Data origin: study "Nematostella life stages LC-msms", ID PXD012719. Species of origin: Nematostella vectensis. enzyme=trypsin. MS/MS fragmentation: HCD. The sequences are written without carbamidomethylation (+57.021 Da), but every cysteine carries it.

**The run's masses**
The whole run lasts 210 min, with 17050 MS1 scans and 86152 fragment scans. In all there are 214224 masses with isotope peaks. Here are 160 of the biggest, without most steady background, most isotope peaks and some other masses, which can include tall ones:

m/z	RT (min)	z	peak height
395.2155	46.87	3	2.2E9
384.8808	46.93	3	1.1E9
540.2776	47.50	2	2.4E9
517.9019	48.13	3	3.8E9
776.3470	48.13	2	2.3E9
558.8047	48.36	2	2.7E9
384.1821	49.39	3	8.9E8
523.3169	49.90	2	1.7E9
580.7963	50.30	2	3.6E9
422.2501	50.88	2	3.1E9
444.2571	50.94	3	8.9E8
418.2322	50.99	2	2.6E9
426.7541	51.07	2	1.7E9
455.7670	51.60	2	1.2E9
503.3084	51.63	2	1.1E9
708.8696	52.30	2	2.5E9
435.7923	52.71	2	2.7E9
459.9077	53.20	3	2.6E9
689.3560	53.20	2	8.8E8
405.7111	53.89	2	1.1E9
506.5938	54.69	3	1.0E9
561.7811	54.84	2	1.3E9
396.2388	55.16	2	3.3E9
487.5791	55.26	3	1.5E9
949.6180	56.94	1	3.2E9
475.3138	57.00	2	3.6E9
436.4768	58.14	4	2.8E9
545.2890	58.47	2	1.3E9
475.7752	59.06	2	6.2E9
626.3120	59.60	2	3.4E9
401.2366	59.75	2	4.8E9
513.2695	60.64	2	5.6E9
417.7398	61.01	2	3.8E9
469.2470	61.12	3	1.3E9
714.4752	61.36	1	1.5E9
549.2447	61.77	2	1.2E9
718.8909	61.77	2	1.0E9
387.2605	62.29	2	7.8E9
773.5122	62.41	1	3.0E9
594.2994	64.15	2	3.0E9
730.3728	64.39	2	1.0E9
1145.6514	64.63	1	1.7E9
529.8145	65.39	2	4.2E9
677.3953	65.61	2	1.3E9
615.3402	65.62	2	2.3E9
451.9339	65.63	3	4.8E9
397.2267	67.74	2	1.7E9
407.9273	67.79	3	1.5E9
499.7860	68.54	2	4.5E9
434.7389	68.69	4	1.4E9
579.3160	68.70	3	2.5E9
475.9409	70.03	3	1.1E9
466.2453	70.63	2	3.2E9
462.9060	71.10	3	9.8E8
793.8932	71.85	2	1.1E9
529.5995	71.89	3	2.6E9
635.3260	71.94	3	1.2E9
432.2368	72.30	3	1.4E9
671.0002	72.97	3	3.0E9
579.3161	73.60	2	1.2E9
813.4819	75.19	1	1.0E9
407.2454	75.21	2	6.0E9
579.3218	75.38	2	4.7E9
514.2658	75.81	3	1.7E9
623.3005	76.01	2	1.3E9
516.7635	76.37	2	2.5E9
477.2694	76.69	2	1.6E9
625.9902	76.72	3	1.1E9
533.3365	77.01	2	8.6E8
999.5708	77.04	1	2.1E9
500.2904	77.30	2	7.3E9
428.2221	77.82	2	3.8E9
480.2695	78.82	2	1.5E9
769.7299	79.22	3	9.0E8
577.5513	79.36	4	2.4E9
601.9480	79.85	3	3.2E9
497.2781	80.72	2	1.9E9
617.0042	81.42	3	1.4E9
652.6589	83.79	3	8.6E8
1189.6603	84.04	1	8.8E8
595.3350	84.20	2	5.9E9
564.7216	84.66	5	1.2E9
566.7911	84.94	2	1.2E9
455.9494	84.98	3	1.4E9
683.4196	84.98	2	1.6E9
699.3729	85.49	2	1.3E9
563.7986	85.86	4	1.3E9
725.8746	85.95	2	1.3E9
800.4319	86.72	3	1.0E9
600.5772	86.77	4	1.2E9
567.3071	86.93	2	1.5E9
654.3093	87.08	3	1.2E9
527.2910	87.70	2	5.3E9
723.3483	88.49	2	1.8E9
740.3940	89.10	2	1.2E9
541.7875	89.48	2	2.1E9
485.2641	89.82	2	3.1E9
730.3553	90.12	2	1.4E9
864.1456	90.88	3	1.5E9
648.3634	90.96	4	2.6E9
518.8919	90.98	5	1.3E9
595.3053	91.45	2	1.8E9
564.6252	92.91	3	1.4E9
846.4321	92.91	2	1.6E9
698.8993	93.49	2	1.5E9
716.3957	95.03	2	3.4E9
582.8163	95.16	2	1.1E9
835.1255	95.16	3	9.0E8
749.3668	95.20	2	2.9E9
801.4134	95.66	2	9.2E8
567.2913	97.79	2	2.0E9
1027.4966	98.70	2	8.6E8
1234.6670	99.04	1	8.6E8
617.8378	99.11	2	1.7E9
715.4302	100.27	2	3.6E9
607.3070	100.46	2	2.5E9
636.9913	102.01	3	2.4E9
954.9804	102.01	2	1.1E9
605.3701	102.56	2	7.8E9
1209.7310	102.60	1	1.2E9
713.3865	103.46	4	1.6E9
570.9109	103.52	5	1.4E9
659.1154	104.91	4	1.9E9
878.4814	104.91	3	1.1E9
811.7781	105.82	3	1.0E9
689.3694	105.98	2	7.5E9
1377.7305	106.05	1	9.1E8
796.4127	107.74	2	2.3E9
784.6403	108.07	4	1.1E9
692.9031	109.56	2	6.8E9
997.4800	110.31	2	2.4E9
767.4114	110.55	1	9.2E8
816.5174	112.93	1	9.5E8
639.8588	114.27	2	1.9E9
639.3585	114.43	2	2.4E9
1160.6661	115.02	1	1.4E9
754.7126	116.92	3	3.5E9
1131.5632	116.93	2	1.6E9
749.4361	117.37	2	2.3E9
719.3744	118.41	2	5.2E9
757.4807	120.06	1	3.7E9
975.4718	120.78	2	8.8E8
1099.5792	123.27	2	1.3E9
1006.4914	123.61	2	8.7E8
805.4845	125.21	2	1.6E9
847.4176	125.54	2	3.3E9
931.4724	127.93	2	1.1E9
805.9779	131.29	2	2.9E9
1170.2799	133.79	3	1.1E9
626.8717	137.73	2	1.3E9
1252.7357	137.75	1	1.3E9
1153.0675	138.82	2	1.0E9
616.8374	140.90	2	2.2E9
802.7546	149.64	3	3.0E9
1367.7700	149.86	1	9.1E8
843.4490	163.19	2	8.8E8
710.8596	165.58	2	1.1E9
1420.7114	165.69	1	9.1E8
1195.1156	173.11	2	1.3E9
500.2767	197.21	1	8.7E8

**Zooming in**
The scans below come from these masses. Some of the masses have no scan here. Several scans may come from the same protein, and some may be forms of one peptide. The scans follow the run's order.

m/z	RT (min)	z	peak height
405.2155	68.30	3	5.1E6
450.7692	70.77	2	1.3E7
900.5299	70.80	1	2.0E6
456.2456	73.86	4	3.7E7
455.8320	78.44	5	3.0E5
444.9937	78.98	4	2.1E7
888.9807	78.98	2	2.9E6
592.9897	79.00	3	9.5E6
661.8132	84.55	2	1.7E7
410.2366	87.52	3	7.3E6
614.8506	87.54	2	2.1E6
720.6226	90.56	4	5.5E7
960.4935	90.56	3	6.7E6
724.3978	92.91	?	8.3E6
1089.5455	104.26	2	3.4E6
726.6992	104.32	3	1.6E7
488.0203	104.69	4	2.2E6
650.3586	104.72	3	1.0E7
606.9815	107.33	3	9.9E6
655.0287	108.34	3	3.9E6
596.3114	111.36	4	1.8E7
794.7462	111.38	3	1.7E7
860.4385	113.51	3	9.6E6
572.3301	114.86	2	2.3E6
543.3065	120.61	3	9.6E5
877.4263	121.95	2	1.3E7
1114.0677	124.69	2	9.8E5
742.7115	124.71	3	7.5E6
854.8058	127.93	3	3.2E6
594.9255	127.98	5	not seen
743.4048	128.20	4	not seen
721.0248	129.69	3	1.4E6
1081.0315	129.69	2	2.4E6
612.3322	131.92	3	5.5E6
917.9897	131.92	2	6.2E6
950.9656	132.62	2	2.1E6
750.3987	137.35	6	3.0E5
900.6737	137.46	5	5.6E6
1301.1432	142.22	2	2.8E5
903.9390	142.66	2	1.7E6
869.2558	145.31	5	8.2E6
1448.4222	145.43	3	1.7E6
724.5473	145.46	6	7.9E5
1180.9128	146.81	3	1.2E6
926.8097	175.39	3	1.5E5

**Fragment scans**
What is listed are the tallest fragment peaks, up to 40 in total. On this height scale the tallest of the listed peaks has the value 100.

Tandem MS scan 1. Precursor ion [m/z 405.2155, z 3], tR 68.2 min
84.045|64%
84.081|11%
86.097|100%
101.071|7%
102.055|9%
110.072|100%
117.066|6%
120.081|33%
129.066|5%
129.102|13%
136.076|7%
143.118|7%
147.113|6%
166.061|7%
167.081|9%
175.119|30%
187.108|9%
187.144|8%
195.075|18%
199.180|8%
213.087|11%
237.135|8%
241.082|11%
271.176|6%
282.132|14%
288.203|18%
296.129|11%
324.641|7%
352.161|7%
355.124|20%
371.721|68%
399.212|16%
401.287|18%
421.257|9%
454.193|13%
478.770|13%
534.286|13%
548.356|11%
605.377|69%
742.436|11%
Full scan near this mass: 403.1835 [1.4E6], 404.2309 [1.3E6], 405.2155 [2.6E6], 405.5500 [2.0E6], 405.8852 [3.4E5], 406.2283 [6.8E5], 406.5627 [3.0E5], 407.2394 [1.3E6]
Labelled peaks:
ion	m/z
y1 +R	175.119
y2 +L	288.203
y3 +L	401.287
y4 +F	548.356
y5 +G	605.377
y6 +H	742.436
y6(2+)	371.721
y7(2+) +V	421.257
y8(2+) +D	478.770
y2-NH3	271.176
y9-H2O(2+)	534.286
b2-NH3	241.082
b3-H2O	355.124
b4-H2O	454.193
b5-H2O(2+)	296.129
b6-H2O(2+)	324.641
a1	101.071
p-H2O(3+)	399.212
internal VH	237.135
internal DVH	352.161
immonium E-H2O	84.045
immonium L/I	86.097
immonium E	102.055
immonium H	110.072
immonium F	120.081
Putative peptide: QEDVHGFLLR [99%]
Source protein: Ferrochelatase (NEMVEDRAFT_v1g186132, A7S629)

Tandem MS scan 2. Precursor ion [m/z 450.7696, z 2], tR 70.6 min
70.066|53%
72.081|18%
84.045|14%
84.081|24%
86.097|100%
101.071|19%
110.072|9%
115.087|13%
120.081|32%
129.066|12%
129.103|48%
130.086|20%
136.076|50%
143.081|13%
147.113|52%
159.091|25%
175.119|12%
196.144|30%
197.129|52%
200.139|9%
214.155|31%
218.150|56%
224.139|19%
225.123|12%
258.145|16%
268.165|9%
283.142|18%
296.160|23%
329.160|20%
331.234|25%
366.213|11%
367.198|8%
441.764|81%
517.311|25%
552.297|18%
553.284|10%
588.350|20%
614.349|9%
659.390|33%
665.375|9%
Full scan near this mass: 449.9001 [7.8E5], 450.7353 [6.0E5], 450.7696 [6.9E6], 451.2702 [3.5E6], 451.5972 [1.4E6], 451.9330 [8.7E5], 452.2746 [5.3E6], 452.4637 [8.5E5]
Labelled peaks:
ion	m/z
y1 +K	147.113
y2 +A	218.150
y3 +I	331.234
y4 +W	517.311
y5 +A	588.350
y6 +A	659.390
y1-H2O	129.103
y1-NH3	130.086
y2-H2O	200.139
b2-H2O	224.139
b2-NH3	225.123
b3-NH3	296.160
b4-H2O	366.213
b4-NH3	367.198
b5-H2O	552.297
b6-H2O	665.375
a1	101.071
a2	214.155
p-H2O(2+)	441.764
internal AA-CO	115.087
internal AA	143.081
internal AAW	329.160
immonium Q-NH3	84.045
immonium K-NH3	84.081
immonium L/I	86.097
immonium W	159.091
Putative peptide: QLAAWIAK [99%]
Source protein: Ferrochelatase (NEMVEDRAFT_v1g186132, A7S629)

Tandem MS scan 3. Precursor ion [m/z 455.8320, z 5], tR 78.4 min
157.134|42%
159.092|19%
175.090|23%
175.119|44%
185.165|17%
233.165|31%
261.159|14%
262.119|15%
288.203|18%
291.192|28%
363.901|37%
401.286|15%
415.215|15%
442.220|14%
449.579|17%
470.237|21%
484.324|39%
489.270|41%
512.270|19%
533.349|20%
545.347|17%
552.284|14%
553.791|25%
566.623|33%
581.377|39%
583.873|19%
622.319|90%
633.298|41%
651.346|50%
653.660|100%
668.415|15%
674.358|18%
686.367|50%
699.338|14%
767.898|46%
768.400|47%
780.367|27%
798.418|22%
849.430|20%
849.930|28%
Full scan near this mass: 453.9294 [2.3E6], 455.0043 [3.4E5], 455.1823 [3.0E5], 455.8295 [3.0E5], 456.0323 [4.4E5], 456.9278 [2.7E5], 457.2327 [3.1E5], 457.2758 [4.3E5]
Labelled peaks:
ion	m/z
y1 +R	175.119
y6	674.358
y8(2+) +FR	489.270
y9(2+) +E	553.791
y10(2+) +H	622.319
y10(3+)	415.215
y11(2+) +K	686.367
y12(2+) +Y	767.898
y12(3+)	512.270
y16(3+)	653.660
a2	175.090
internal GGF	262.119
y12(2+)+i	768.400
Putative peptide: MAIGGFYYKHEFRPSAPFR as its M+1 isotope [99%]
Source protein: (S)-3-amino-2-methylpropionate transaminase (NEMVEDRAFT_v1g227385, A7SPT6)

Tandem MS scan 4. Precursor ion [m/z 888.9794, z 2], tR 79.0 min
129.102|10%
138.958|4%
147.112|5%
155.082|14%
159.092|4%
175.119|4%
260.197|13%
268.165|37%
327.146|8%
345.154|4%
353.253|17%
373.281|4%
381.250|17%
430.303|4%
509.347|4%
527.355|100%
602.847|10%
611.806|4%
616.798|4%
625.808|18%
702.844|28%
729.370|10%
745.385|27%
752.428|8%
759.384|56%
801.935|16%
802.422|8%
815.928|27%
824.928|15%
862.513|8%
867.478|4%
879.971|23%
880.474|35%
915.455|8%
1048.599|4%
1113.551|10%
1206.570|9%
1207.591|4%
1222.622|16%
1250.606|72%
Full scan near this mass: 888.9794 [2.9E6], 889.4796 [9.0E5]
Labelled peaks:
ion	m/z
y1 +K	147.112
y2 +I	260.197
y3 +L	373.281
y4 +G	430.303
y5 +P	527.355
y8 +PTH	862.513
y9 +W	1048.599
y10(2+) +R	602.847
y13(2+) +AID	752.428
b3 +WSA	345.154
b6 +IDR	729.370
b7 +W	915.455
b9 +PT	1113.551
b10 +H	1250.606
b10(2+)	625.808
b12(2+) +PG	702.844
b13(2+) +L	759.384
b14(2+) +I	815.928
y1-H2O	129.102
b3-H2O	327.146
b10-H2O(2+)	616.798
p-H2O(2+)	879.971
p-NH3(2+)	880.474
internal PG	155.082
internal PGL	268.165
internal PGLI	381.250
immonium W	159.092
Putative peptide: WSAIDRWPTHPGLIK [99%]
Source protein: Ferrochelatase (NEMVEDRAFT_v1g186132, A7S629)

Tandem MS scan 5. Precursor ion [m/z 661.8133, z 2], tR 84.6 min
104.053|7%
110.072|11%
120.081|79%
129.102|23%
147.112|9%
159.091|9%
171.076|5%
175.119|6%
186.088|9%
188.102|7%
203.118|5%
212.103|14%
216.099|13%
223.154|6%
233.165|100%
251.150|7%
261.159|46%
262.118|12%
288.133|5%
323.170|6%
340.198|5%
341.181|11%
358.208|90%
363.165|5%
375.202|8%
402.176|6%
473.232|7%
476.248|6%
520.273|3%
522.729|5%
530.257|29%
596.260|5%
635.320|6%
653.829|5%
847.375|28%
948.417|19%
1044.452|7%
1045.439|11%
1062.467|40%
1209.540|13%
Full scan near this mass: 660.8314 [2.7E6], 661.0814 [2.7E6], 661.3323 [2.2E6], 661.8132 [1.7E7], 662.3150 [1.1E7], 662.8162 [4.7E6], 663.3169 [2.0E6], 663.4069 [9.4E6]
Labelled peaks:
ion	m/z
y1 +K	147.112
y3 +PN	358.208
y4 +D	473.232
y5 +G	530.257
y7 +WM	847.375
y8 +T	948.417
y10 +FN	1209.540
b2 +IF	261.159
b3 +N	375.202
b4 +T	476.248
b9	1062.467
y1-H2O	129.102
y3-H2O	340.198
y3-NH3	341.181
y9-H2O(2+)	522.729
y10-H2O(2+)	596.260
b9-H2O	1044.452
b9-NH3	1045.439
a2	233.165
internal NT-CO	188.102
internal PN	212.103
internal NT	216.099
internal FN	262.118
internal TW	288.133
internal FNT	363.165
internal NTW	402.176
immonium M	104.053
immonium F	120.081
immonium W	159.091
Putative peptide: IFNTWMGDPNK [99%]
Source protein: (S)-3-amino-2-methylpropionate transaminase (NEMVEDRAFT_v1g227385, A7SPT6)

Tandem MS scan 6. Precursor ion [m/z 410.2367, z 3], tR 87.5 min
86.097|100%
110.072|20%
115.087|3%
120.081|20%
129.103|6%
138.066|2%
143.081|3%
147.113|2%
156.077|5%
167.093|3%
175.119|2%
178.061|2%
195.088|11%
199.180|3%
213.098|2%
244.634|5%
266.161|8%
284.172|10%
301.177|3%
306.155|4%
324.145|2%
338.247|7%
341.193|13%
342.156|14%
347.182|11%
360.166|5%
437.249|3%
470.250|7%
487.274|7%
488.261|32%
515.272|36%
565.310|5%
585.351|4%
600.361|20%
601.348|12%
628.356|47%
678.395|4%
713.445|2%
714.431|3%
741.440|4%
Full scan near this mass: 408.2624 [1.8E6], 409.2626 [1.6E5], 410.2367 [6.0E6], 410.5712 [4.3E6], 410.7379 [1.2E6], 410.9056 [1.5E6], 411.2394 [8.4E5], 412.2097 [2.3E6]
Labelled peaks:
ion	m/z
y1 +K	147.113
y2 +H	284.172
y3 +G	341.193
y4 +F	488.261
y4(2+)	244.634
y5 +I	601.348
y5(2+)	301.177
y6 +L	714.431
b2 +[Carbamyl]-FR	347.182
b4 +PA	515.272
b5 +L	628.356
b6 +I	741.440
y1-H2O	129.103
y2-H2O	266.161
y4-H2O	470.250
a4	487.274
a5	600.361
a6	713.445
internal GH-CO	167.093
internal GH	195.088
internal FGH	342.156
immonium L/I	86.097
immonium H	110.072
immonium F	120.081
Putative peptide: [Carbamyl]-FRPALIFGHK [85%]; other [15%]
Source protein: (S)-3-amino-2-methylpropionate transaminase (NEMVEDRAFT_v1g227385, A7SPT6)

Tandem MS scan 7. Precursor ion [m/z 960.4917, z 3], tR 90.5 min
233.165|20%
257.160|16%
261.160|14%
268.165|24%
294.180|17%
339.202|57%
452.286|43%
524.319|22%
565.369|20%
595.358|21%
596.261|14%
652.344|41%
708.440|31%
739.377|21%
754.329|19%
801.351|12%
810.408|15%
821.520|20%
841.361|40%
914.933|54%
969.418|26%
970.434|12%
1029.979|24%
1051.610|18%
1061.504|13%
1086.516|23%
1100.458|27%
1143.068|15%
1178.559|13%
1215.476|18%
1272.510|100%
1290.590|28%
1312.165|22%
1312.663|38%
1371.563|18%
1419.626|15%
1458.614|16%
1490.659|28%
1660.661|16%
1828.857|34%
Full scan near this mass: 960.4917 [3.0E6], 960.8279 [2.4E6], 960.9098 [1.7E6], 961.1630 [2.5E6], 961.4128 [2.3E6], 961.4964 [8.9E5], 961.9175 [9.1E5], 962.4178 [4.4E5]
Labelled peaks:
ion	m/z
y2 +FK	294.180
y5 +PNF	652.344
y6 +S	739.377
y7 +A	810.408
y9 +NH	1061.504
y12 +GGD	1290.590
y13 +E	1419.626
y14 +A	1490.659
y17 +PIQ	1828.857
y17(2+)	914.933
y19(2+) +TE	1029.979
y20(2+) +I	1086.516
y21(2+) +L	1143.068
y25(2+)	1312.165
b3 +AGK	257.160
b6 +PVA	524.319
b7 +A	595.358
b8 +L	708.440
b9 +I	821.520
b11 +TE	1051.610
y15-NH3(2+)	801.351
internal PVA	268.165
internal PIQ	339.202
internal PVAAL	452.286
internal PVAALI	565.369
y25(2+)+i	1312.663
Putative peptide: AGKPVAALITEPIQAEGGDNHASPNFFK [99%]
Source protein: (S)-3-amino-2-methylpropionate transaminase (NEMVEDRAFT_v1g227385, A7SPT6)
Probably co-isolated: LFSDSVGDMQSSANCFR, 2+, precursor 960.91. Ions: b2 261.160, y4 596.261, y6 754.329, y7 841.361, y8 969.418, y9 1100.458, y11 1272.510, y13 1458.614, y15 1660.661

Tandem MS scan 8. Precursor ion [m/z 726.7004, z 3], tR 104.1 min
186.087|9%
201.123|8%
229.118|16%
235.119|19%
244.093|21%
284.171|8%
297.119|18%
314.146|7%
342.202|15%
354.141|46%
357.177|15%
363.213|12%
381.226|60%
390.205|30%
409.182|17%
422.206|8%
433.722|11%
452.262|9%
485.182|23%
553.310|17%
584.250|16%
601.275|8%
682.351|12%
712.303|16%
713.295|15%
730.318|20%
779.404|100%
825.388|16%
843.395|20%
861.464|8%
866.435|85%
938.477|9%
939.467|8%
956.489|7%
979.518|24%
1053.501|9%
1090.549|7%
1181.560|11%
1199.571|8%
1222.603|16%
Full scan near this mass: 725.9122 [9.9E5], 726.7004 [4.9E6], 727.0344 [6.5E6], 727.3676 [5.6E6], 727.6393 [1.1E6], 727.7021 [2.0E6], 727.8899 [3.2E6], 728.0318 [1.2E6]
Labelled peaks:
ion	m/z
y2 +HK	284.171
y3 +P	381.226
y4 +A	452.262
y5 +T	553.310
y6 +E	682.351
y7 +P	779.404
y7(2+)	390.205
y8 +S	866.435
y8(2+)	433.722
y9 +L	979.518
y11 +DQ	1222.603
b2 +QG	186.087
b3 +Q	314.146
b6 +GMV	601.275
b7 +E	730.318
b8 +L	843.395
b9 +L	956.489
b11 +DQ	1199.571
y3-H2O	363.213
y10-NH3	1090.549
b3-NH3	297.119
b4-NH3	354.141
b5-NH3	485.182
b6-NH3	584.250
b7-H2O	712.303
b7-NH3	713.295
b8-H2O	825.388
b9-H2O	938.477
b9-NH3	939.467
b10-H2O	1053.501
b11-H2O	1181.560
internal LS	201.123
internal VE	229.118
internal PH	235.119
internal DQ	244.093
internal VEL	342.202
internal LDQ	357.177
Putative peptide: QGQGMVELLDQLSPETAPHK [99%]
Source protein: Ferrochelatase (NEMVEDRAFT_v1g186132, A7S629)

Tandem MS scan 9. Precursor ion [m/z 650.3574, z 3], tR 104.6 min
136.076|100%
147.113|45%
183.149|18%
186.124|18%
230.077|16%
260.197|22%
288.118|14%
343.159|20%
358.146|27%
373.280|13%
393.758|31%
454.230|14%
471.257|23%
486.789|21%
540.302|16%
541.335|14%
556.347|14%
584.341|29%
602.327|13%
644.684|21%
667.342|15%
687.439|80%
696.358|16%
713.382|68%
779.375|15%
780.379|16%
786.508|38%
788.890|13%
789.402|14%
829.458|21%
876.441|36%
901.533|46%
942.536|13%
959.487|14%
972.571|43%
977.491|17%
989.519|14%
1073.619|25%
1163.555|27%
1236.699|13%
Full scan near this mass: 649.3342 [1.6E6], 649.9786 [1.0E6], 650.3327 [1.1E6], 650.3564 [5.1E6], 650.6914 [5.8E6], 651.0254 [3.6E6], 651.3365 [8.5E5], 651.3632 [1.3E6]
Labelled peaks:
ion	m/z
y1 +K	147.113
y2 +L	260.197
y3 +L	373.280
y6 +GKE	687.439
y7 +V	786.508
y7(2+)	393.758
y8 +D	901.533
y9 +A	972.571
y9(2+)	486.789
y10 +T	1073.619
b4	471.257
b5 +I	584.341
b6 +E	713.382
b7 +Y	876.441
b8 +T	977.491
b10 +AD	1163.555
b14(2+)	788.890
b4-NH3	454.230
b6-NH3	696.358
b8-H2O	959.487
b14-NH3(2+)	780.379
a5	556.347
p-NH3(3+)	644.684
internal GK	186.124
internal DN	230.077
internal TAD	288.118
internal DNL	343.159
immonium Y	136.076
Putative peptide: KDNLIEYTADVGKELLK [99%]
Source protein: (S)-3-amino-2-methylpropionate transaminase (NEMVEDRAFT_v1g227385, A7SPT6)

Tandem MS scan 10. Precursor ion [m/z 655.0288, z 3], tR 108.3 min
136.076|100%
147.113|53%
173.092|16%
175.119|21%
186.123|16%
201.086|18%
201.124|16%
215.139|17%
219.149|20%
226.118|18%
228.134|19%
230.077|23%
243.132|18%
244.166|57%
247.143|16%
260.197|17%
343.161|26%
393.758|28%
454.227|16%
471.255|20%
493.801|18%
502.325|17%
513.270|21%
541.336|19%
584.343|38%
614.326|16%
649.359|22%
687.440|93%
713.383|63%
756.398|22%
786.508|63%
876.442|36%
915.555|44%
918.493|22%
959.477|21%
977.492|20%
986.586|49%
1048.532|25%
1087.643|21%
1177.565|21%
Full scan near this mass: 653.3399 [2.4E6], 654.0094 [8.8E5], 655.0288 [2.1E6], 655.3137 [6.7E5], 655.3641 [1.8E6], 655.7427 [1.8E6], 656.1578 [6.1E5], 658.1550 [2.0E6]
Labelled peaks: nothing assigned
Putative peptide: no reliable match

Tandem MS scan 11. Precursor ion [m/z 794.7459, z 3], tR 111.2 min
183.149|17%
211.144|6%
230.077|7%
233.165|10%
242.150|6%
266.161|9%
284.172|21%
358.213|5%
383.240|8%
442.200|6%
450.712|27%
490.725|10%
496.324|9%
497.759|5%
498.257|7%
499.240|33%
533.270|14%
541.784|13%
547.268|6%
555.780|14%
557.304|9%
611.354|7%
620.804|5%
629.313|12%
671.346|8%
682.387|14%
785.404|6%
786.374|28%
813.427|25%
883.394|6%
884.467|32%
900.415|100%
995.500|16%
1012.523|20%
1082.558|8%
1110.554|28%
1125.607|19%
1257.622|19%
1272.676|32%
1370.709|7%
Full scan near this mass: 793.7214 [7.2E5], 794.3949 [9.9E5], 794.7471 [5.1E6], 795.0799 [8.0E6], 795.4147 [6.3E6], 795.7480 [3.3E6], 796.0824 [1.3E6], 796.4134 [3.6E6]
Labelled peaks:
ion	m/z
y2 +HK	284.172
y3 +V	383.240
y4 +I	496.324
y5 +D	611.354
y6 +A	682.387
y7 +M	813.427
y8 +A	884.467
y9 +Q	1012.523
y10 +I	1125.607
y11 +F	1272.676
b5	557.304
b6 +N	671.346
b7 +D	786.374
b8 +N	900.415
b8(2+)	450.712
b9(2+) +P	499.240
b10 +I	1110.554
b10(2+)	555.780
b11 +F	1257.622
b11(2+)	629.313
b12 +I	1370.709
b14(2+) +QA	785.404
y2-H2O	266.161
y9-NH3	995.500
y9-H2O(2+)	497.759
y9-NH3(2+)	498.257
b8-NH3	883.394
b8-NH3(2+)	442.200
b9-NH3(2+)	490.725
b10-NH3(2+)	547.268
b11-NH3(2+)	620.804
a10	1082.558
internal PI-CO	183.149
internal PI	211.144
internal ND	230.077
internal IQ	242.150
internal PIF	358.213
Putative peptide: RAESLNDNPIFIQAMADIVHK [99%]
Source protein: Ferrochelatase (NEMVEDRAFT_v1g186132, A7S629)

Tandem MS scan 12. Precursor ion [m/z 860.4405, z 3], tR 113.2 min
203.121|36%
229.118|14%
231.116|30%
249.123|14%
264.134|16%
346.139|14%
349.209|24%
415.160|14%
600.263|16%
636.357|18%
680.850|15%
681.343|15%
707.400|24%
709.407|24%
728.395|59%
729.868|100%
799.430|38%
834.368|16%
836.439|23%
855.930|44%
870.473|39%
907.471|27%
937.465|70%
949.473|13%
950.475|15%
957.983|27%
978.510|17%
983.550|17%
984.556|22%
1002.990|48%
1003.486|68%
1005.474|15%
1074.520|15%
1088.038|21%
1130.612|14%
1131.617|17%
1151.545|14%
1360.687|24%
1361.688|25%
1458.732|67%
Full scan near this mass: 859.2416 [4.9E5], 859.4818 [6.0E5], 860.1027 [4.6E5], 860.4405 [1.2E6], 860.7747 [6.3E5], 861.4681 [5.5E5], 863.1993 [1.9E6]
Labelled peaks:
ion	m/z
y6	709.407
Putative peptide: NHCYISILNIIQGEVDPTQVHK as its M+1 isotope [30%]; other [70%]
Source protein: Tubulin gamma chain (NEMVEDRAFT_v1g173802, A7SSE3), if the peptide is right

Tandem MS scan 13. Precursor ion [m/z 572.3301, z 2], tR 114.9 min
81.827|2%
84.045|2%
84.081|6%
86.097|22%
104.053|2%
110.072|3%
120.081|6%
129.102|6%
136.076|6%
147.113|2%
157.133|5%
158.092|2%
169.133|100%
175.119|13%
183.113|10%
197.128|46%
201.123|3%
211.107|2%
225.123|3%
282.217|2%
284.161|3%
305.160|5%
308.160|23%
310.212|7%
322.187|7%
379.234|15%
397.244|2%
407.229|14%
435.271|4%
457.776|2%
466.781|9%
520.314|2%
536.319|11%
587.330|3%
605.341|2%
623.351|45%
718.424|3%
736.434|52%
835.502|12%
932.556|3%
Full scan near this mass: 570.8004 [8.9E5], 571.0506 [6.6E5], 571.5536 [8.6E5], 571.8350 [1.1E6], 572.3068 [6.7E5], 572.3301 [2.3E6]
Labelled peaks: nothing assigned
Putative peptide: no peptide assigned

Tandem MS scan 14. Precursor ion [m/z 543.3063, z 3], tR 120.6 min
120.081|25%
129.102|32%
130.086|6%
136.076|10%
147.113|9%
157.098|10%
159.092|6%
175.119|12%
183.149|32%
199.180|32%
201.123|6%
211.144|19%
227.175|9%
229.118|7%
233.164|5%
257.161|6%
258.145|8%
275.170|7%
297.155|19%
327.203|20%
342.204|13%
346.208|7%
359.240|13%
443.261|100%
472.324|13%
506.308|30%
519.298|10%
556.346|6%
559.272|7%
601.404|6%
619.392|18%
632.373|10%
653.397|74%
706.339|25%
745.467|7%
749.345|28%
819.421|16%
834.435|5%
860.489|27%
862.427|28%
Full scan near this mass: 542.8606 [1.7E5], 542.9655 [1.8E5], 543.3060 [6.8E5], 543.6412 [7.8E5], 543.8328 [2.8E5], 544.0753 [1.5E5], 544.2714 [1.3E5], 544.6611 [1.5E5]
Labelled peaks:
ion	m/z
y1 +K	147.113
y2 +Q	275.170
y3 +A	346.208
y4 +P	443.261
y5 +L	556.346
y6 +P	653.397
y6(2+)	327.203
b1 +[Carbamyl]-L	157.098
b6	749.345
b7 +L	862.427
y1-NH3	130.086
y2-H2O	257.161
y2-NH3	258.145
a1	129.102
a7	834.435
internal IP-CO	183.149
internal LI-CO	199.180
internal DL-CO	201.123
internal IP	211.144
internal LI	227.175
internal DL	229.118
internal PAQ	297.155
internal DLI	342.204
immonium F	120.081
Putative peptide: [Carbamyl]-LFSDKDLIPLPAQK [85%]; other [15%]
Source protein: Ferrochelatase (NEMVEDRAFT_v1g186132, A7S629)

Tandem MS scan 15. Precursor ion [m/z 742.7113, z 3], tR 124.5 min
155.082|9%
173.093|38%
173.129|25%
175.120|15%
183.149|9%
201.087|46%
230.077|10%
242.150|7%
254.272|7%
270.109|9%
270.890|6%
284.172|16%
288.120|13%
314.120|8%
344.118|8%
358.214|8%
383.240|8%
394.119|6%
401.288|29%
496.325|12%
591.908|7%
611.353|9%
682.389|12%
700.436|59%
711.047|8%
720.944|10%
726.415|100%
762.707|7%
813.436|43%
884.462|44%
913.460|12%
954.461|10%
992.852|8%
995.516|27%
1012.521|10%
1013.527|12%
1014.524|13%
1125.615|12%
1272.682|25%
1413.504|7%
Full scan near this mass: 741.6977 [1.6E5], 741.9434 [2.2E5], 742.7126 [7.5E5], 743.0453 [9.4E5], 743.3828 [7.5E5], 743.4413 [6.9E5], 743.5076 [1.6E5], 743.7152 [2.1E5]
Relative to scan 11, the neutral mass is about 156.10 Da lighter. Recurring here: scan 11's y4, y5, y6, y7, y8, y9, y10 and y11. Moved by the same mass: scan 11's b10 to 954.461 (b9 here).
Labelled peaks:
ion	m/z
y2 +HK	284.172
y3 +V	383.240
y4 +I	496.325
y5 +D	611.353
y6 +A	682.389
y7 +M	813.436
y8 +A	884.462
y9 +Q	1012.521
y10 +I	1125.615
y11 +F	1272.682
y16(2+)	913.460
y18(2+) +SL	1013.527
b2 +AE	201.087
b3 +S	288.120
b9	954.461
y9-NH3	995.516
b3-H2O	270.109
a2	173.093
internal ND	230.077
internal IQ	242.150
internal NDN	344.118
internal PIF	358.214
Putative peptide: AESLNDNPIFIQAMADIVHK [99%]
Source protein: Ferrochelatase (NEMVEDRAFT_v1g186132, A7S629)

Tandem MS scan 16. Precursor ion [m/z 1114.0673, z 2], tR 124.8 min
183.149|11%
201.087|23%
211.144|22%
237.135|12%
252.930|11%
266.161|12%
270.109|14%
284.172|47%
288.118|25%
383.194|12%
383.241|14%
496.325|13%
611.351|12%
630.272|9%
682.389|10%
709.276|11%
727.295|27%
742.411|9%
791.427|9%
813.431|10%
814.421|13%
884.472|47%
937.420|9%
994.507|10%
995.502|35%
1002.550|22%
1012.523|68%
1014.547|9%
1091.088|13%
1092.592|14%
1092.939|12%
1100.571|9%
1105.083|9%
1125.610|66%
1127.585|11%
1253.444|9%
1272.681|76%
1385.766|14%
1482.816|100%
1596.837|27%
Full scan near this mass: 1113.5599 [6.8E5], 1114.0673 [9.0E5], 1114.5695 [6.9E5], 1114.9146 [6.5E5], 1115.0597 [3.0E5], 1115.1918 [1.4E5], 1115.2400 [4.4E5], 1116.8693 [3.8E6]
Labelled peaks:
ion	m/z
y2 +HK	284.172
y3 +V	383.241
y4 +I	496.325
y5 +D	611.351
y6 +A	682.389
y7 +M	813.431
y8 +A	884.472
y9 +Q	1012.523
y10 +I	1125.610
y11 +F	1272.681
y12 +I	1385.766
y13 +P	1482.816
b2 +AE	201.087
b3 +S	288.118
b6 +LND	630.272
y2-H2O	266.161
y9-H2O	994.507
y9-NH3	995.502
b3-H2O	270.109
b4-H2O	383.194
b7-NH3	727.295
b9-NH3	937.420
internal PI-CO	183.149
internal PI	211.144
internal VH	237.135
Putative peptide: AESLNDNPIFIQAMADIVHK as its M+1 isotope [99%]
Source protein: Ferrochelatase (NEMVEDRAFT_v1g186132, A7S629)

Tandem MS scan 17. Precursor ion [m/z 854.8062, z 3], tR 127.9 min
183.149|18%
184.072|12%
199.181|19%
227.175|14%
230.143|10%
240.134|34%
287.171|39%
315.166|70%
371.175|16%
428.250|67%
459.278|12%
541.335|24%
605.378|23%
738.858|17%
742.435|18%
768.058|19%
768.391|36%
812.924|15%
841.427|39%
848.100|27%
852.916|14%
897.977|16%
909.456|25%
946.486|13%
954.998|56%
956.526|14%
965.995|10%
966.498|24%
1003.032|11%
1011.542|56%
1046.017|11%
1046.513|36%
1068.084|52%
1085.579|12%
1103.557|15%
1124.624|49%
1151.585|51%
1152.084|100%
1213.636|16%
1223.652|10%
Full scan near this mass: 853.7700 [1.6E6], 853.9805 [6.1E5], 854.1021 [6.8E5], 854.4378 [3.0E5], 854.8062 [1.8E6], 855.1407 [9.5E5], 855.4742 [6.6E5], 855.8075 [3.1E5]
Labelled peaks:
ion	m/z
y5	605.378
y6 +H	742.435
y8 +DV	956.526
y9 +E	1085.579
y10 +Q	1213.636
y14(2+)	812.924
y15(2+) +G	841.427
y16(2+) +L	897.977
y17(2+) +N	954.998
y18(2+) +L	1011.542
y19(2+) +L	1068.084
y20(2+) +L	1124.624
b3 +[Carbamyl]-TGI	315.166
b4 +L	428.250
b5 +L	541.335
y17-NH3(2+)	946.486
y18-NH3(2+)	1003.032
b2-H2O	184.072
a3	287.171
internal IL-CO	199.181
internal IL	227.175
Putative peptide: [Carbamyl]-TGILLLNLGGPEKQEDVHGFLLR [85%]; other [15%]
Source protein: Ferrochelatase (NEMVEDRAFT_v1g186132, A7S629)

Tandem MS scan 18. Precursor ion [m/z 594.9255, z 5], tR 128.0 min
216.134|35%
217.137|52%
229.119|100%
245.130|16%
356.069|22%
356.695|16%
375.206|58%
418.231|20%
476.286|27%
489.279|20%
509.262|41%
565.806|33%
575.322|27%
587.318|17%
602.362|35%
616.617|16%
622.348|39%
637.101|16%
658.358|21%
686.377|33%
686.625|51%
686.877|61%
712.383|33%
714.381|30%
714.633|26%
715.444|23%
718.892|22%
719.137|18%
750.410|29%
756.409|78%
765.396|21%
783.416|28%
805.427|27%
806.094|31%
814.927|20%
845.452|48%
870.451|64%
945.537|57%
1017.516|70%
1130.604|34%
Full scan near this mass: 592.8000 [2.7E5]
Labelled peaks:
ion	m/z
y3 +PMK	375.206
y5 +SL	575.322
y6 +H	712.383
y6(2+)	356.695
y7 +A	783.416
y8 +S	870.451
y9 +F	1017.516
y9(2+)	509.262
y10 +L	1130.604
y10(2+)	565.806
y11(2+) +I	622.348
y20(3+)	756.409
y21(3+) +F	805.427
b2 +VE	229.119
b13(2+)	765.396
b14(2+) +V	814.927
internal SK	216.134
internal FP	245.130
internal LSKF	476.286
Putative peptide: VELSKFPEEVQKDVVILFSAHSLPMK [99%]
Source protein: Ferrochelatase (NEMVEDRAFT_v1g186132, A7S629)

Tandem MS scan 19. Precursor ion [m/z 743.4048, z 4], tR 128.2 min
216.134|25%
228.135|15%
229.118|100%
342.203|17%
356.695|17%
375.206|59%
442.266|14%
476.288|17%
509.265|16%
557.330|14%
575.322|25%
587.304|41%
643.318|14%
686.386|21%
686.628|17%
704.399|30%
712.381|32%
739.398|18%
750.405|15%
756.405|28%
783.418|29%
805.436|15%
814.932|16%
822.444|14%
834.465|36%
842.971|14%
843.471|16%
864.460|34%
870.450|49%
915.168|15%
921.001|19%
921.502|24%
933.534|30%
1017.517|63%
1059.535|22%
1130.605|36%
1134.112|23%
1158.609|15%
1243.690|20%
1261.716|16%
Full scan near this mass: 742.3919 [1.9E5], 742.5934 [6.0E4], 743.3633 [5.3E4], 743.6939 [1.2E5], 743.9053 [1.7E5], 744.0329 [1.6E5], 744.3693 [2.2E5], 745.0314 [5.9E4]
The same neutral mass as scan 18, in a different charge state and at about the same time. The peaks in common include scan 18's y6(2+), y7, y8, y9, y9(2+), y10, y20(3+) and y21(3+).
Labelled peaks:
ion	m/z
y3 +PMK	375.206
y5 +SL	575.322
y6 +H	712.381
y6(2+)	356.695
y7 +A	783.418
y8 +S	870.450
y9 +F	1017.517
y9(2+)	509.265
y10 +L	1130.605
y11 +I	1243.690
y15(2+)	842.971
y20(2+)	1134.112
y20(3+)	756.405
y21(3+) +F	805.436
b2 +VE	229.118
b3 +L	342.203
b5 +SK	557.330
b6 +F	704.399
b9 +PEE	1059.535
b10 +V	1158.609
b14(2+)	814.932
b15(2+) +V	864.460
b16(2+) +I	921.001
y15-NH3(2+)	834.465
b6-H2O	686.386
internal SK	216.134
internal VQ	228.135
internal KDVV	442.266
internal LSKF	476.288
y15(2+)+i	843.471
b16(2+)+i	921.502
Putative peptide: VELSKFPEEVQKDVVILFSAHSLPMK [99%]
Source protein: Ferrochelatase (NEMVEDRAFT_v1g186132, A7S629)

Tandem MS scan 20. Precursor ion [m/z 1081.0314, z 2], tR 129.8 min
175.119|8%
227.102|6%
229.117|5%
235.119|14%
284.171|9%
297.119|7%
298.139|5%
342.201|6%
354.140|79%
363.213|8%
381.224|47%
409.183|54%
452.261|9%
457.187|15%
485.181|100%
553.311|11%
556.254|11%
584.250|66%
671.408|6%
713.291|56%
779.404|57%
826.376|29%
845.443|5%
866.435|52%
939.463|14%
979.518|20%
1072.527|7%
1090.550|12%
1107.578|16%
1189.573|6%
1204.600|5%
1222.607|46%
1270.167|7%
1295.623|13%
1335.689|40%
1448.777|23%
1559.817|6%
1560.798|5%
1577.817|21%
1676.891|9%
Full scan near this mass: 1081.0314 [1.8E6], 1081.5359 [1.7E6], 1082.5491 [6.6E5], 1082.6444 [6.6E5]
Compared with scan 8, the neutral mass is about 17.03 Da lighter. Recurring here: that scan's y2, y3, y4, y5, y7, y8, y9 and y11. Moved by the same mass: scan 8's b3 to 297.119, b6 to 584.250, b7 to 713.291, b8 to 826.376, b9 to 939.463.
Labelled peaks:
ion	m/z
y2 +HK	284.171
y3 +P	381.224
y4 +A	452.261
y5 +T	553.311
y7 +PE	779.404
y8 +S	866.435
y9 +L	979.518
y10 +Q	1107.578
y11 +D	1222.607
y12 +L	1335.689
y13 +L	1448.777
y14 +E	1577.817
y15 +V	1676.891
b3 +[Gln->pyro-Glu]-QGQ	297.119
b4 +G	354.140
b5 +M	485.181
b6 +V	584.250
b7 +E	713.291
b8 +L	826.376
b9 +L	939.463
b12 +DQL	1295.623
y3-H2O	363.213
y10-NH3	1090.550
y11-H2O	1204.600
y14-H2O	1559.817
y14-NH3	1560.798
a5	457.187
a6	556.254
p-NH3(2+)	1072.527
internal PE	227.102
internal VE	229.117
internal PH	235.119
internal VEL	342.201
Putative peptide: [Gln->pyro-Glu]-QGQGMVELLDQLSPETAPHK [99%]
Source protein: Ferrochelatase (NEMVEDRAFT_v1g186132, A7S629)

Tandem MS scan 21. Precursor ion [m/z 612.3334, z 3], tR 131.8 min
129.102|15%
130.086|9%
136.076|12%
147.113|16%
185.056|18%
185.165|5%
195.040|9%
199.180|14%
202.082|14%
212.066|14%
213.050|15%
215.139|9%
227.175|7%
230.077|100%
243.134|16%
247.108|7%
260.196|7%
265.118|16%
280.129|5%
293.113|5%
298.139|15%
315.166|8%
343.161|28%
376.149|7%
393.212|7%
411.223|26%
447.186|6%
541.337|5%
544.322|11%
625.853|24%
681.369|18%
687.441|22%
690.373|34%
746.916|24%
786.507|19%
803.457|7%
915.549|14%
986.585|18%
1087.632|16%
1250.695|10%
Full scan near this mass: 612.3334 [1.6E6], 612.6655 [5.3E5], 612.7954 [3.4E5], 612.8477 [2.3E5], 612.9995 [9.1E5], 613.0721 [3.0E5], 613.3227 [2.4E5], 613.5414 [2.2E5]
Labelled peaks: nothing assigned
Putative peptide: unidentified

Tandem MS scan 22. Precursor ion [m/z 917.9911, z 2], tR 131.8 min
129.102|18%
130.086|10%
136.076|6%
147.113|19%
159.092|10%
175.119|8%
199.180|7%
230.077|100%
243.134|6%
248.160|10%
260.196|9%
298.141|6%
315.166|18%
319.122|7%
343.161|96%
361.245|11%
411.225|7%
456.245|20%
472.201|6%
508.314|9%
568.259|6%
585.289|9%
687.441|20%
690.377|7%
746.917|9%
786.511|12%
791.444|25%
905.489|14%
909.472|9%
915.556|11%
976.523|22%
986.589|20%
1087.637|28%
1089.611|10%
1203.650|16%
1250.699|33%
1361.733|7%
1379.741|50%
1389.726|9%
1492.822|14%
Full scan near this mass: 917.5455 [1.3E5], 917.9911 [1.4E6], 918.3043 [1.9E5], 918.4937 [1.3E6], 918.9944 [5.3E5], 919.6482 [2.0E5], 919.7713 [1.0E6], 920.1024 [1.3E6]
Labelled peaks: nothing assigned
Putative peptide: unidentified

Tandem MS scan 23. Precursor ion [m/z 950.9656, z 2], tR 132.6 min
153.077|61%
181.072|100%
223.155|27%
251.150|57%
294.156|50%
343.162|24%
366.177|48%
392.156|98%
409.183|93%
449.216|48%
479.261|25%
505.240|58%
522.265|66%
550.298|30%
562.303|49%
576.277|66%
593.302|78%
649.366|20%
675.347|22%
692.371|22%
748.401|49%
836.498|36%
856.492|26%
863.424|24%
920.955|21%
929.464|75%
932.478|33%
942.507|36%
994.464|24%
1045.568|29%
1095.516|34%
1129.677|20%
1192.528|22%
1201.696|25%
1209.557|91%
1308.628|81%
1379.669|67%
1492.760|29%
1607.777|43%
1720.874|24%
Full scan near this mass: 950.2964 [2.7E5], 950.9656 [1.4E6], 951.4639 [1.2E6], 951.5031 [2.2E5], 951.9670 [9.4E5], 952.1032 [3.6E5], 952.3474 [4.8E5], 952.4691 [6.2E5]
Labelled peaks:
ion	m/z
y4	449.216
y5 +L	562.303
y7 +SV	748.401
y8 +D	863.424
y9 +M	994.464
y10 +T	1095.516
y11 +N	1209.557
y12 +V	1308.628
y13 +A	1379.669
y14 +L	1492.760
y15 +D	1607.777
y16 +L	1720.874
b1 +[Carbamyl]-H	181.072
b2 +L	294.156
b3 +D	409.183
b4 +L	522.265
b5 +A	593.302
b6 +V	692.371
y11-NH3	1192.528
a1	153.077
Putative peptide: [Carbamyl]-HLDLAVNTMDSVLNGMK [90%]
Source protein: (S)-3-amino-2-methylpropionate transaminase (NEMVEDRAFT_v1g227385, A7SPT6)

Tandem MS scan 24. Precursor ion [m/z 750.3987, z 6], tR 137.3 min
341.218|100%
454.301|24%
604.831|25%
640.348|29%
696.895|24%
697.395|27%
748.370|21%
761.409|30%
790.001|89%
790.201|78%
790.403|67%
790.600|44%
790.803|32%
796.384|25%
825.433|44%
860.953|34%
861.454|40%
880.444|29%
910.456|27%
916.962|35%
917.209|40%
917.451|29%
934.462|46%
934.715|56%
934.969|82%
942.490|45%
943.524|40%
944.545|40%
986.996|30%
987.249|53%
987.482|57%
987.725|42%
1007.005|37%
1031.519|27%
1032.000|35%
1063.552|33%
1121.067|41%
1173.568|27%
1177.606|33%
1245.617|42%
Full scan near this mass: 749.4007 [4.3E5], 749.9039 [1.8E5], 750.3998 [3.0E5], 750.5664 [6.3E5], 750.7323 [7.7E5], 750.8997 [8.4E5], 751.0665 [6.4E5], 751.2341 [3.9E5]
Labelled peaks:
ion	m/z
y10(2+)	604.831
y11(2+) +A	640.348
y12(2+) +L	696.895
y13(2+) +E	761.409
y14(2+) +Q	825.433
y15(2+) +A	860.953
y16(2+) +Y	942.490
y17(2+) +E	1007.005
y18(2+) +I	1063.552
y19(2+) +D	1121.067
y20(2+) +L	1177.606
y32(3+)	1245.617
b3 +NLL	341.218
b4 +L	454.301
y12(2+)+i	697.395
y15(2+)+i	861.454
Putative peptide: NLLLVPIAFTSDHIETLHELDIEYAQELAHEVGVENIRR [90%]
Source protein: Ferrochelatase (NEMVEDRAFT_v1g186132, A7S629)

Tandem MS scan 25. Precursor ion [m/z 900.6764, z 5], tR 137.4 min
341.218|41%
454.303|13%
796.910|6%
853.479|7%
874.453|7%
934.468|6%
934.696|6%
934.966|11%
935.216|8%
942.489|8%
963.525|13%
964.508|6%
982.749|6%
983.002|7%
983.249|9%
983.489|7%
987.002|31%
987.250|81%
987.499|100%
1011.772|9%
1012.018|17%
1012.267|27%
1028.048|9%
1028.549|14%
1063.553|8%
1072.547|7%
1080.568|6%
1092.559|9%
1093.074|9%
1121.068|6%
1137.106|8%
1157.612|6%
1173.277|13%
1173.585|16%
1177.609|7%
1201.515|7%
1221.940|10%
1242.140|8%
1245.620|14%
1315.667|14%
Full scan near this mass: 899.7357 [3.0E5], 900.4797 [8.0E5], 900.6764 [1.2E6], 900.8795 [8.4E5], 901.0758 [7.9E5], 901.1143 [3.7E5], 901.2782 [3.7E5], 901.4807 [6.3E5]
Labelled peaks:
ion	m/z
y16(2+)	942.489
y18(2+) +IE	1063.553
y19(2+) +D	1121.068
y20(2+) +L	1177.609
y21(2+) +E	1242.140
y31(3+)	1221.940
y32(3+) +A	1245.620
y34(3+) +PI	1315.667
b3 +NLL	341.218
b4 +L	454.303
Putative peptide: NLLLVPIAFTSDHIETLHELDIEYAQELAHEVGVENIRR as its M+2 isotope [90%]
Source protein: Ferrochelatase (NEMVEDRAFT_v1g186132, A7S629)

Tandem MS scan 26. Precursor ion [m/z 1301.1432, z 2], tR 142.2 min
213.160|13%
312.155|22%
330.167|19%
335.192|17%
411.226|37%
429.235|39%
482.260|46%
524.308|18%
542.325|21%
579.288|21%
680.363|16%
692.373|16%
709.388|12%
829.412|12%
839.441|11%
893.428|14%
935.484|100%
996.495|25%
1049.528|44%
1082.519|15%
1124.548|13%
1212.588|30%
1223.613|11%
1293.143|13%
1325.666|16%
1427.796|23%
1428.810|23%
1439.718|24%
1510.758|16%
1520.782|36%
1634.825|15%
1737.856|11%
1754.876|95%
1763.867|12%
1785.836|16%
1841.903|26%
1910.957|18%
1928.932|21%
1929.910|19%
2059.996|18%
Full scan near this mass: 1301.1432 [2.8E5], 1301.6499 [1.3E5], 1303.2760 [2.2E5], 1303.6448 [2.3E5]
Labelled peaks:
ion	m/z
y3 +TSK	335.192
y4 +F	482.260
y6 +NI	709.388
y8 +PE	935.484
y9 +N	1049.528
y10 +Y	1212.588
y11 +L	1325.666
y12 +N	1439.718
y13 +A	1510.758
y14(2+) +F	829.412
y15 +P	1754.876
y16 +S	1841.903
y17 +S	1928.932
y18 +M	2059.996
b2 +VI	213.160
b4 +DT	429.235
b16	1763.867
y15-NH3	1737.856
b4-H2O	411.226
b5-H2O	524.308
internal IDT-H2O	312.155
internal IDT	330.167
Putative peptide: VIDTIMSSPFANLYNPENIFTSK [99%]
Source protein: Tubulin gamma chain (NEMVEDRAFT_v1g173802, A7SSE3)

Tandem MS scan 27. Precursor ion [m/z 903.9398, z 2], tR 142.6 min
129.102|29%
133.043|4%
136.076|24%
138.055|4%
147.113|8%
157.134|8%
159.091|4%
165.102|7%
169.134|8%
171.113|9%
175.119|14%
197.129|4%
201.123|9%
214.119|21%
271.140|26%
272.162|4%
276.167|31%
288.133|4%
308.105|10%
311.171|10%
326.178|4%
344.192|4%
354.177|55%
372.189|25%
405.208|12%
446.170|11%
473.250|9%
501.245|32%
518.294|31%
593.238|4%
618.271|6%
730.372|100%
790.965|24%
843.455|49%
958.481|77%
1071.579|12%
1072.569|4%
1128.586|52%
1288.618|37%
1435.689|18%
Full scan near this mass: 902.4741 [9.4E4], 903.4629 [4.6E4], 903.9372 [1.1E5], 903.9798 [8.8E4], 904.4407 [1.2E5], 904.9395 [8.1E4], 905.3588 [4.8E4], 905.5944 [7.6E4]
Labelled peaks:
ion	m/z
y1 +R	175.119
y2 +T	276.167
y3 +E	405.208
y4 +L	518.294
y6 +PD	730.372
y7 +L	843.455
y8 +D	958.481
y9 +I	1071.579
y10 +G	1128.586
y11 +C	1288.618
y12 +F	1435.689
b2 +[Carbamyl]-GL	214.119
b3 +G	271.140
b4 +T	372.189
b4-H2O	354.177
b5-H2O	501.245
a4	344.192
internal LG	171.113
internal LGT	272.162
internal FC	308.105
internal CGID	446.170
immonium C(cam)	133.043
Putative peptide: [Carbamyl]-GLGTFCGIDLPDLETR [85%]; other [15%]
Source protein: (S)-3-amino-2-methylpropionate transaminase (NEMVEDRAFT_v1g227385, A7SPT6)

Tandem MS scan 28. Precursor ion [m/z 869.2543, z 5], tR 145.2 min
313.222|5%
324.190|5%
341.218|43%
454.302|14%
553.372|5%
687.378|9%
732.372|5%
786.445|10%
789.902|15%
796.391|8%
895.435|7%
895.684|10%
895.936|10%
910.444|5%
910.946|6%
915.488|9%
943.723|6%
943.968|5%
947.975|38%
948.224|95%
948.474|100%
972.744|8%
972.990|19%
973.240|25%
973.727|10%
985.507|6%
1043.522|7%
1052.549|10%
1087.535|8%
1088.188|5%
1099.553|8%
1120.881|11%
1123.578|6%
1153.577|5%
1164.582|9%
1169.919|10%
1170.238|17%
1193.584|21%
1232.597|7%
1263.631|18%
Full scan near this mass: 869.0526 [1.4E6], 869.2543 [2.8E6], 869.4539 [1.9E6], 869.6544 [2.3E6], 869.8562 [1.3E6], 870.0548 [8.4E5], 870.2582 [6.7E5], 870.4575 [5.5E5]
Labelled peaks:
ion	m/z
y6	687.378
y7 +V	786.445
y8 +E	915.488
y9 +H	1052.549
y10 +A	1123.578
y17(2+)	985.507
y19(2+) +LD	1099.553
y21(2+) +HE	1232.597
y29(3+)	1120.881
y31(3+) +AF	1193.584
y33(3+) +PI	1263.631
b3 +NLL	341.218
b4 +L	454.302
b5 +V	553.372
b3-NH3	324.190
a3	313.222
Putative peptide: NLLLVPIAFTSDHIETLHELDIEYAQELAHEVGVENIR as its M+1 isotope [90%]
Source protein: Ferrochelatase (NEMVEDRAFT_v1g186132, A7S629)

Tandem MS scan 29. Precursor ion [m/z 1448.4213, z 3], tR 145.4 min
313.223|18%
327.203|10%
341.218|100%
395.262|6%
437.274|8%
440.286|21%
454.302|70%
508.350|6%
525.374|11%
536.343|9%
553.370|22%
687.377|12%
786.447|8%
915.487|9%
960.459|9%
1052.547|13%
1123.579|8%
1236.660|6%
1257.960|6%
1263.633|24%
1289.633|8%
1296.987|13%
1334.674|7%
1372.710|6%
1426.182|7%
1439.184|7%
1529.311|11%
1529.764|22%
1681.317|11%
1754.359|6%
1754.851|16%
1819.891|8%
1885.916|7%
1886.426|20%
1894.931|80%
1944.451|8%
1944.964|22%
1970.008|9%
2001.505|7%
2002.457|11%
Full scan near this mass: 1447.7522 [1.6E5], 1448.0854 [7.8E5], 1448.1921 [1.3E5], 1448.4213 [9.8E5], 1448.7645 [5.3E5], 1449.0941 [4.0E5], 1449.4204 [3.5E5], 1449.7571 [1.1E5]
Labelled peaks:
ion	m/z
y6	687.377
y7 +V	786.447
y8 +E	915.487
y9 +H	1052.547
y10 +A	1123.579
y11 +L	1236.660
y17	1970.008
y30(2+)	1754.359
y33(2+) +PIA	1894.931
b3 +NLL	341.218
b4 +L	454.302
b5 +V	553.370
y33-H2O(2+)	1885.916
y33-NH3(2+)	1886.426
b4-NH3	437.274
b5-NH3	536.343
a3	313.223
a5	525.374
y30(2+)+i	1754.851
Putative peptide: NLLLVPIAFTSDHIETLHELDIEYAQELAHEVGVENIR as its M+2 isotope [60%]; NLLLVPIAFTSDHIETLHELDIEYAQ[Deamidated]ELAHEVGVENIR as its M+1 isotope [30%]
Deamidation and a 13C precursor both add about 1 Da.
Source protein: Ferrochelatase (NEMVEDRAFT_v1g186132, A7S629)

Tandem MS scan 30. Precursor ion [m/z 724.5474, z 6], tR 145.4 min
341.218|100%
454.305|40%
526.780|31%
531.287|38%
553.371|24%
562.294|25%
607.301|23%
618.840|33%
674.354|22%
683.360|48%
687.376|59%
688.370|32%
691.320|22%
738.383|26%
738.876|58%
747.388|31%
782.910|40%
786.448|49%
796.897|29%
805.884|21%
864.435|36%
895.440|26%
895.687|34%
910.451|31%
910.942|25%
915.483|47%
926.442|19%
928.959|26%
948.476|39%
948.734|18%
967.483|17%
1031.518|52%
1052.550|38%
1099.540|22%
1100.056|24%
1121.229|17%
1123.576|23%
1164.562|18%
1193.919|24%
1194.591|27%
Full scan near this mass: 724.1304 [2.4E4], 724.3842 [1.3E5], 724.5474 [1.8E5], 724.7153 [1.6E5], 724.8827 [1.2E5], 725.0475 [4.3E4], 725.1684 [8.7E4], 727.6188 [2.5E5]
Labelled peaks:
ion	m/z
y4	531.287
y6 +GV	687.376
y7 +V	786.448
y8 +E	915.483
y9 +H	1052.550
y9(2+)	526.780
y10 +A	1123.576
y10(2+)	562.294
y11(2+) +L	618.840
y12(2+) +E	683.360
y13(2+) +Q	747.388
y14(2+) +A	782.910
y15(2+) +Y	864.435
y16(2+) +E	928.959
y19(2+) +LDI	1099.540
b3 +NLL	341.218
b4 +L	454.305
b5 +V	553.371
y12-H2O(2+)	674.354
y13-H2O(2+)	738.383
y13-NH3(2+)	738.876
Putative peptide: NLLLVPIAFTSDHIETLHELDIEYAQELAHEVGVENIR as its M+1 isotope [90%]
Source protein: Ferrochelatase (NEMVEDRAFT_v1g186132, A7S629)

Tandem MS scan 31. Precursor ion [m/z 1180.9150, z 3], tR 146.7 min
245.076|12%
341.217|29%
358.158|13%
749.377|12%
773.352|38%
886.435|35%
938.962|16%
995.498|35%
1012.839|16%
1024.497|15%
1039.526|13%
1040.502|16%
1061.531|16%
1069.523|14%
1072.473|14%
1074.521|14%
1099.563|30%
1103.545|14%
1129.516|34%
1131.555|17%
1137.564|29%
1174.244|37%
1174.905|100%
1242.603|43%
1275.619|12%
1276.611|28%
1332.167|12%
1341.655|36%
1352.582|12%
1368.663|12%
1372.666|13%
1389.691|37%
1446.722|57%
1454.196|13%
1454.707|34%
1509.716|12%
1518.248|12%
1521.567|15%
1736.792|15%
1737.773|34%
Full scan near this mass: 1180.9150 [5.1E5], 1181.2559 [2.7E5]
Labelled peaks:
ion	m/z
y9	1024.497
y10 +L	1137.564
y18(2+)	1039.526
y22(2+)	1275.619
y23(2+) +L	1332.167
y24(2+) +N[Deamidated]	1389.691
y25(2+) +E	1454.196
y26(2+) +K	1518.248
b2 +ED	245.076
b3 +I	358.158
b23(2+)	1372.666
b19-NH3(2+)	1129.516
b25-H2O(2+)	1509.716
p-NH3(3+)	1174.905
y25(2+)+i	1454.707
Putative peptide: EDIFKEN[Deamidated]LDELDNSREVVQQLIDEYQAASK as its M+1 isotope [85%]; other [15%]
Source protein: Tubulin gamma chain (NEMVEDRAFT_v1g173802, A7SSE3)

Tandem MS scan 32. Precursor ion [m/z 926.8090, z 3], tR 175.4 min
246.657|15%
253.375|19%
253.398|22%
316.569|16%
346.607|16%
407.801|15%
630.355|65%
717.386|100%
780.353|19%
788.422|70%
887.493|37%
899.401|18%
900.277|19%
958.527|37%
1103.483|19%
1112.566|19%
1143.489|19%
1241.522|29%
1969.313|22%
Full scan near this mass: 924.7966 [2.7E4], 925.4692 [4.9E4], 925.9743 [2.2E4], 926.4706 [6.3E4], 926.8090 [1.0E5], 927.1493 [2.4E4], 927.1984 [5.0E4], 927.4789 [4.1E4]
Labelled peaks:
ion	m/z
y6	630.355
y7 +S	717.386
y8 +A	788.422
y9 +V	887.493
y10 +A	958.527
Putative peptide: ISMPDMVSLLFEVEDLAVASPATVSR as its M+1 isotope [60%]; other [40%]
Source protein: Dynein axonemal heavy chain 2 (NEMVEDRAFT_v1g173194, A7SQG6), if the peptide is right

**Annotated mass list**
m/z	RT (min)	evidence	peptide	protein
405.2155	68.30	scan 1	QEDVHGFLLR	Ferrochelatase (A7S629)
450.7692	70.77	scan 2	QLAAWIAK	Ferrochelatase (A7S629)
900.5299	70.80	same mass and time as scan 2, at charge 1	QLAAWIAK	Ferrochelatase (A7S629)
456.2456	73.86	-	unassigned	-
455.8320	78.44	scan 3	MAIGGFYYKHEFRPSAPFR as its M+1 isotope	(S)-3-amino-2-methylpropionate transaminase (A7SPT6)
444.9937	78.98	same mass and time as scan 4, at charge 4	WSAIDRWPTHPGLIK	Ferrochelatase (A7S629)
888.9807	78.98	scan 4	WSAIDRWPTHPGLIK	Ferrochelatase (A7S629)
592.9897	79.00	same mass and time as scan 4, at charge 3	WSAIDRWPTHPGLIK	Ferrochelatase (A7S629)
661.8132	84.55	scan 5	IFNTWMGDPNK	(S)-3-amino-2-methylpropionate transaminase (A7SPT6)
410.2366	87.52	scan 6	[Carbamyl]-FRPALIFGHK	(S)-3-amino-2-methylpropionate transaminase (A7SPT6)
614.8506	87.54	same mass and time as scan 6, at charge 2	[Carbamyl]-FRPALIFGHK	(S)-3-amino-2-methylpropionate transaminase (A7SPT6)
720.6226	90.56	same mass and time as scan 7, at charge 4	AGKPVAALITEPIQAEGGDNHASPNFFK	(S)-3-amino-2-methylpropionate transaminase (A7SPT6)
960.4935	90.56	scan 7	AGKPVAALITEPIQAEGGDNHASPNFFK	(S)-3-amino-2-methylpropionate transaminase (A7SPT6)
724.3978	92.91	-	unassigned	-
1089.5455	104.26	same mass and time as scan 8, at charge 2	QGQGMVELLDQLSPETAPHK	Ferrochelatase (A7S629)
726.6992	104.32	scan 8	QGQGMVELLDQLSPETAPHK	Ferrochelatase (A7S629)
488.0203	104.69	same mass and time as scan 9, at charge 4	KDNLIEYTADVGKELLK	(S)-3-amino-2-methylpropionate transaminase (A7SPT6)
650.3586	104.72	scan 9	KDNLIEYTADVGKELLK	(S)-3-amino-2-methylpropionate transaminase (A7SPT6)
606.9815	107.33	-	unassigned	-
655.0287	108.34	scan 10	unassigned	-
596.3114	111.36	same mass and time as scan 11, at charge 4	RAESLNDNPIFIQAMADIVHK	Ferrochelatase (A7S629)
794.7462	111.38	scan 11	RAESLNDNPIFIQAMADIVHK	Ferrochelatase (A7S629)
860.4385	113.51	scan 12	NHCYISILNIIQGEVDPTQVHK as its M+1 isotope (only a guess)	Tubulin gamma chain (A7SSE3), if the peptide is right
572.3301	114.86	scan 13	unassigned	-
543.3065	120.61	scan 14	[Carbamyl]-LFSDKDLIPLPAQK	Ferrochelatase (A7S629)
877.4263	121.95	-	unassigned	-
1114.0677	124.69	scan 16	AESLNDNPIFIQAMADIVHK as its M+1 isotope	Ferrochelatase (A7S629)
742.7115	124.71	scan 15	AESLNDNPIFIQAMADIVHK	Ferrochelatase (A7S629)
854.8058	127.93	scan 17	[Carbamyl]-TGILLLNLGGPEKQEDVHGFLLR	Ferrochelatase (A7S629)
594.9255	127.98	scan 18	VELSKFPEEVQKDVVILFSAHSLPMK	Ferrochelatase (A7S629)
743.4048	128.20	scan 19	VELSKFPEEVQKDVVILFSAHSLPMK	Ferrochelatase (A7S629)
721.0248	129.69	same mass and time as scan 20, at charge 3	[Gln->pyro-Glu]-QGQGMVELLDQLSPETAPHK	Ferrochelatase (A7S629)
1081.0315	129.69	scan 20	[Gln->pyro-Glu]-QGQGMVELLDQLSPETAPHK	Ferrochelatase (A7S629)
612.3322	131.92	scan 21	unassigned	-
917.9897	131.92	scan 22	unassigned	-
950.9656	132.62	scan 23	[Carbamyl]-HLDLAVNTMDSVLNGMK	(S)-3-amino-2-methylpropionate transaminase (A7SPT6)
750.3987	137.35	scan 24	NLLLVPIAFTSDHIETLHELDIEYAQELAHEVGVENIRR	Ferrochelatase (A7S629)
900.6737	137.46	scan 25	NLLLVPIAFTSDHIETLHELDIEYAQELAHEVGVENIRR as its M+2 isotope	Ferrochelatase (A7S629)
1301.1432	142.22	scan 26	VIDTIMSSPFANLYNPENIFTSK	Tubulin gamma chain (A7SSE3)
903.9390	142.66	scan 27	[Carbamyl]-GLGTFCGIDLPDLETR	(S)-3-amino-2-methylpropionate transaminase (A7SPT6)
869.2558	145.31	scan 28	NLLLVPIAFTSDHIETLHELDIEYAQELAHEVGVENIR as its M+1 isotope	Ferrochelatase (A7S629)
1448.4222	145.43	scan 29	NLLLVPIAFTSDHIETLHELDIEYAQELAHEVGVENIR as its M+2 isotope (uncertain)	Ferrochelatase (A7S629)
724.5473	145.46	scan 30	NLLLVPIAFTSDHIETLHELDIEYAQELAHEVGVENIR as its M+1 isotope	Ferrochelatase (A7S629)
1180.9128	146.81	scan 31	EDIFKEN[Deamidated]LDELDNSREVVQQLIDEYQAASK as its M+1 isotope	Tubulin gamma chain (A7SSE3)
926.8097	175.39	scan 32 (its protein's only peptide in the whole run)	ISMPDMVSLLFEVEDLAVASPATVSR as its M+1 isotope (uncertain)	Dynein axonemal heavy chain 2 (A7SQG6), if the peptide is right (rests on one peptide)

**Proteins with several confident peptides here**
- Scans 1, 2, 4, 8, 11, 14, 15, 16, 17, 18, 19, 20, 24, 25, 28, 29 and 30: 11 peptides of Ferrochelatase (NEMVEDRAFT_v1g186132, A7S629). These scans cover residues 53-97, 123-142, 205-219, 227-252 and 313-371 of its 407 residues.
- Scans 3, 5, 6, 7, 9, 23 and 27: 7 peptides of (S)-3-amino-2-methylpropionate transaminase (NEMVEDRAFT_v1g227385, A7SPT6). These scans cover residues 238-265, 314-343, 356-372, 390-405 and 429-455 of its 463 residues.
- Scans 26 and 31: 2 peptides of Tubulin gamma chain (NEMVEDRAFT_v1g173802, A7SSE3). These scans cover residues 73-95 and 411-440 of its 463 residues. Scan 12 may belong here too.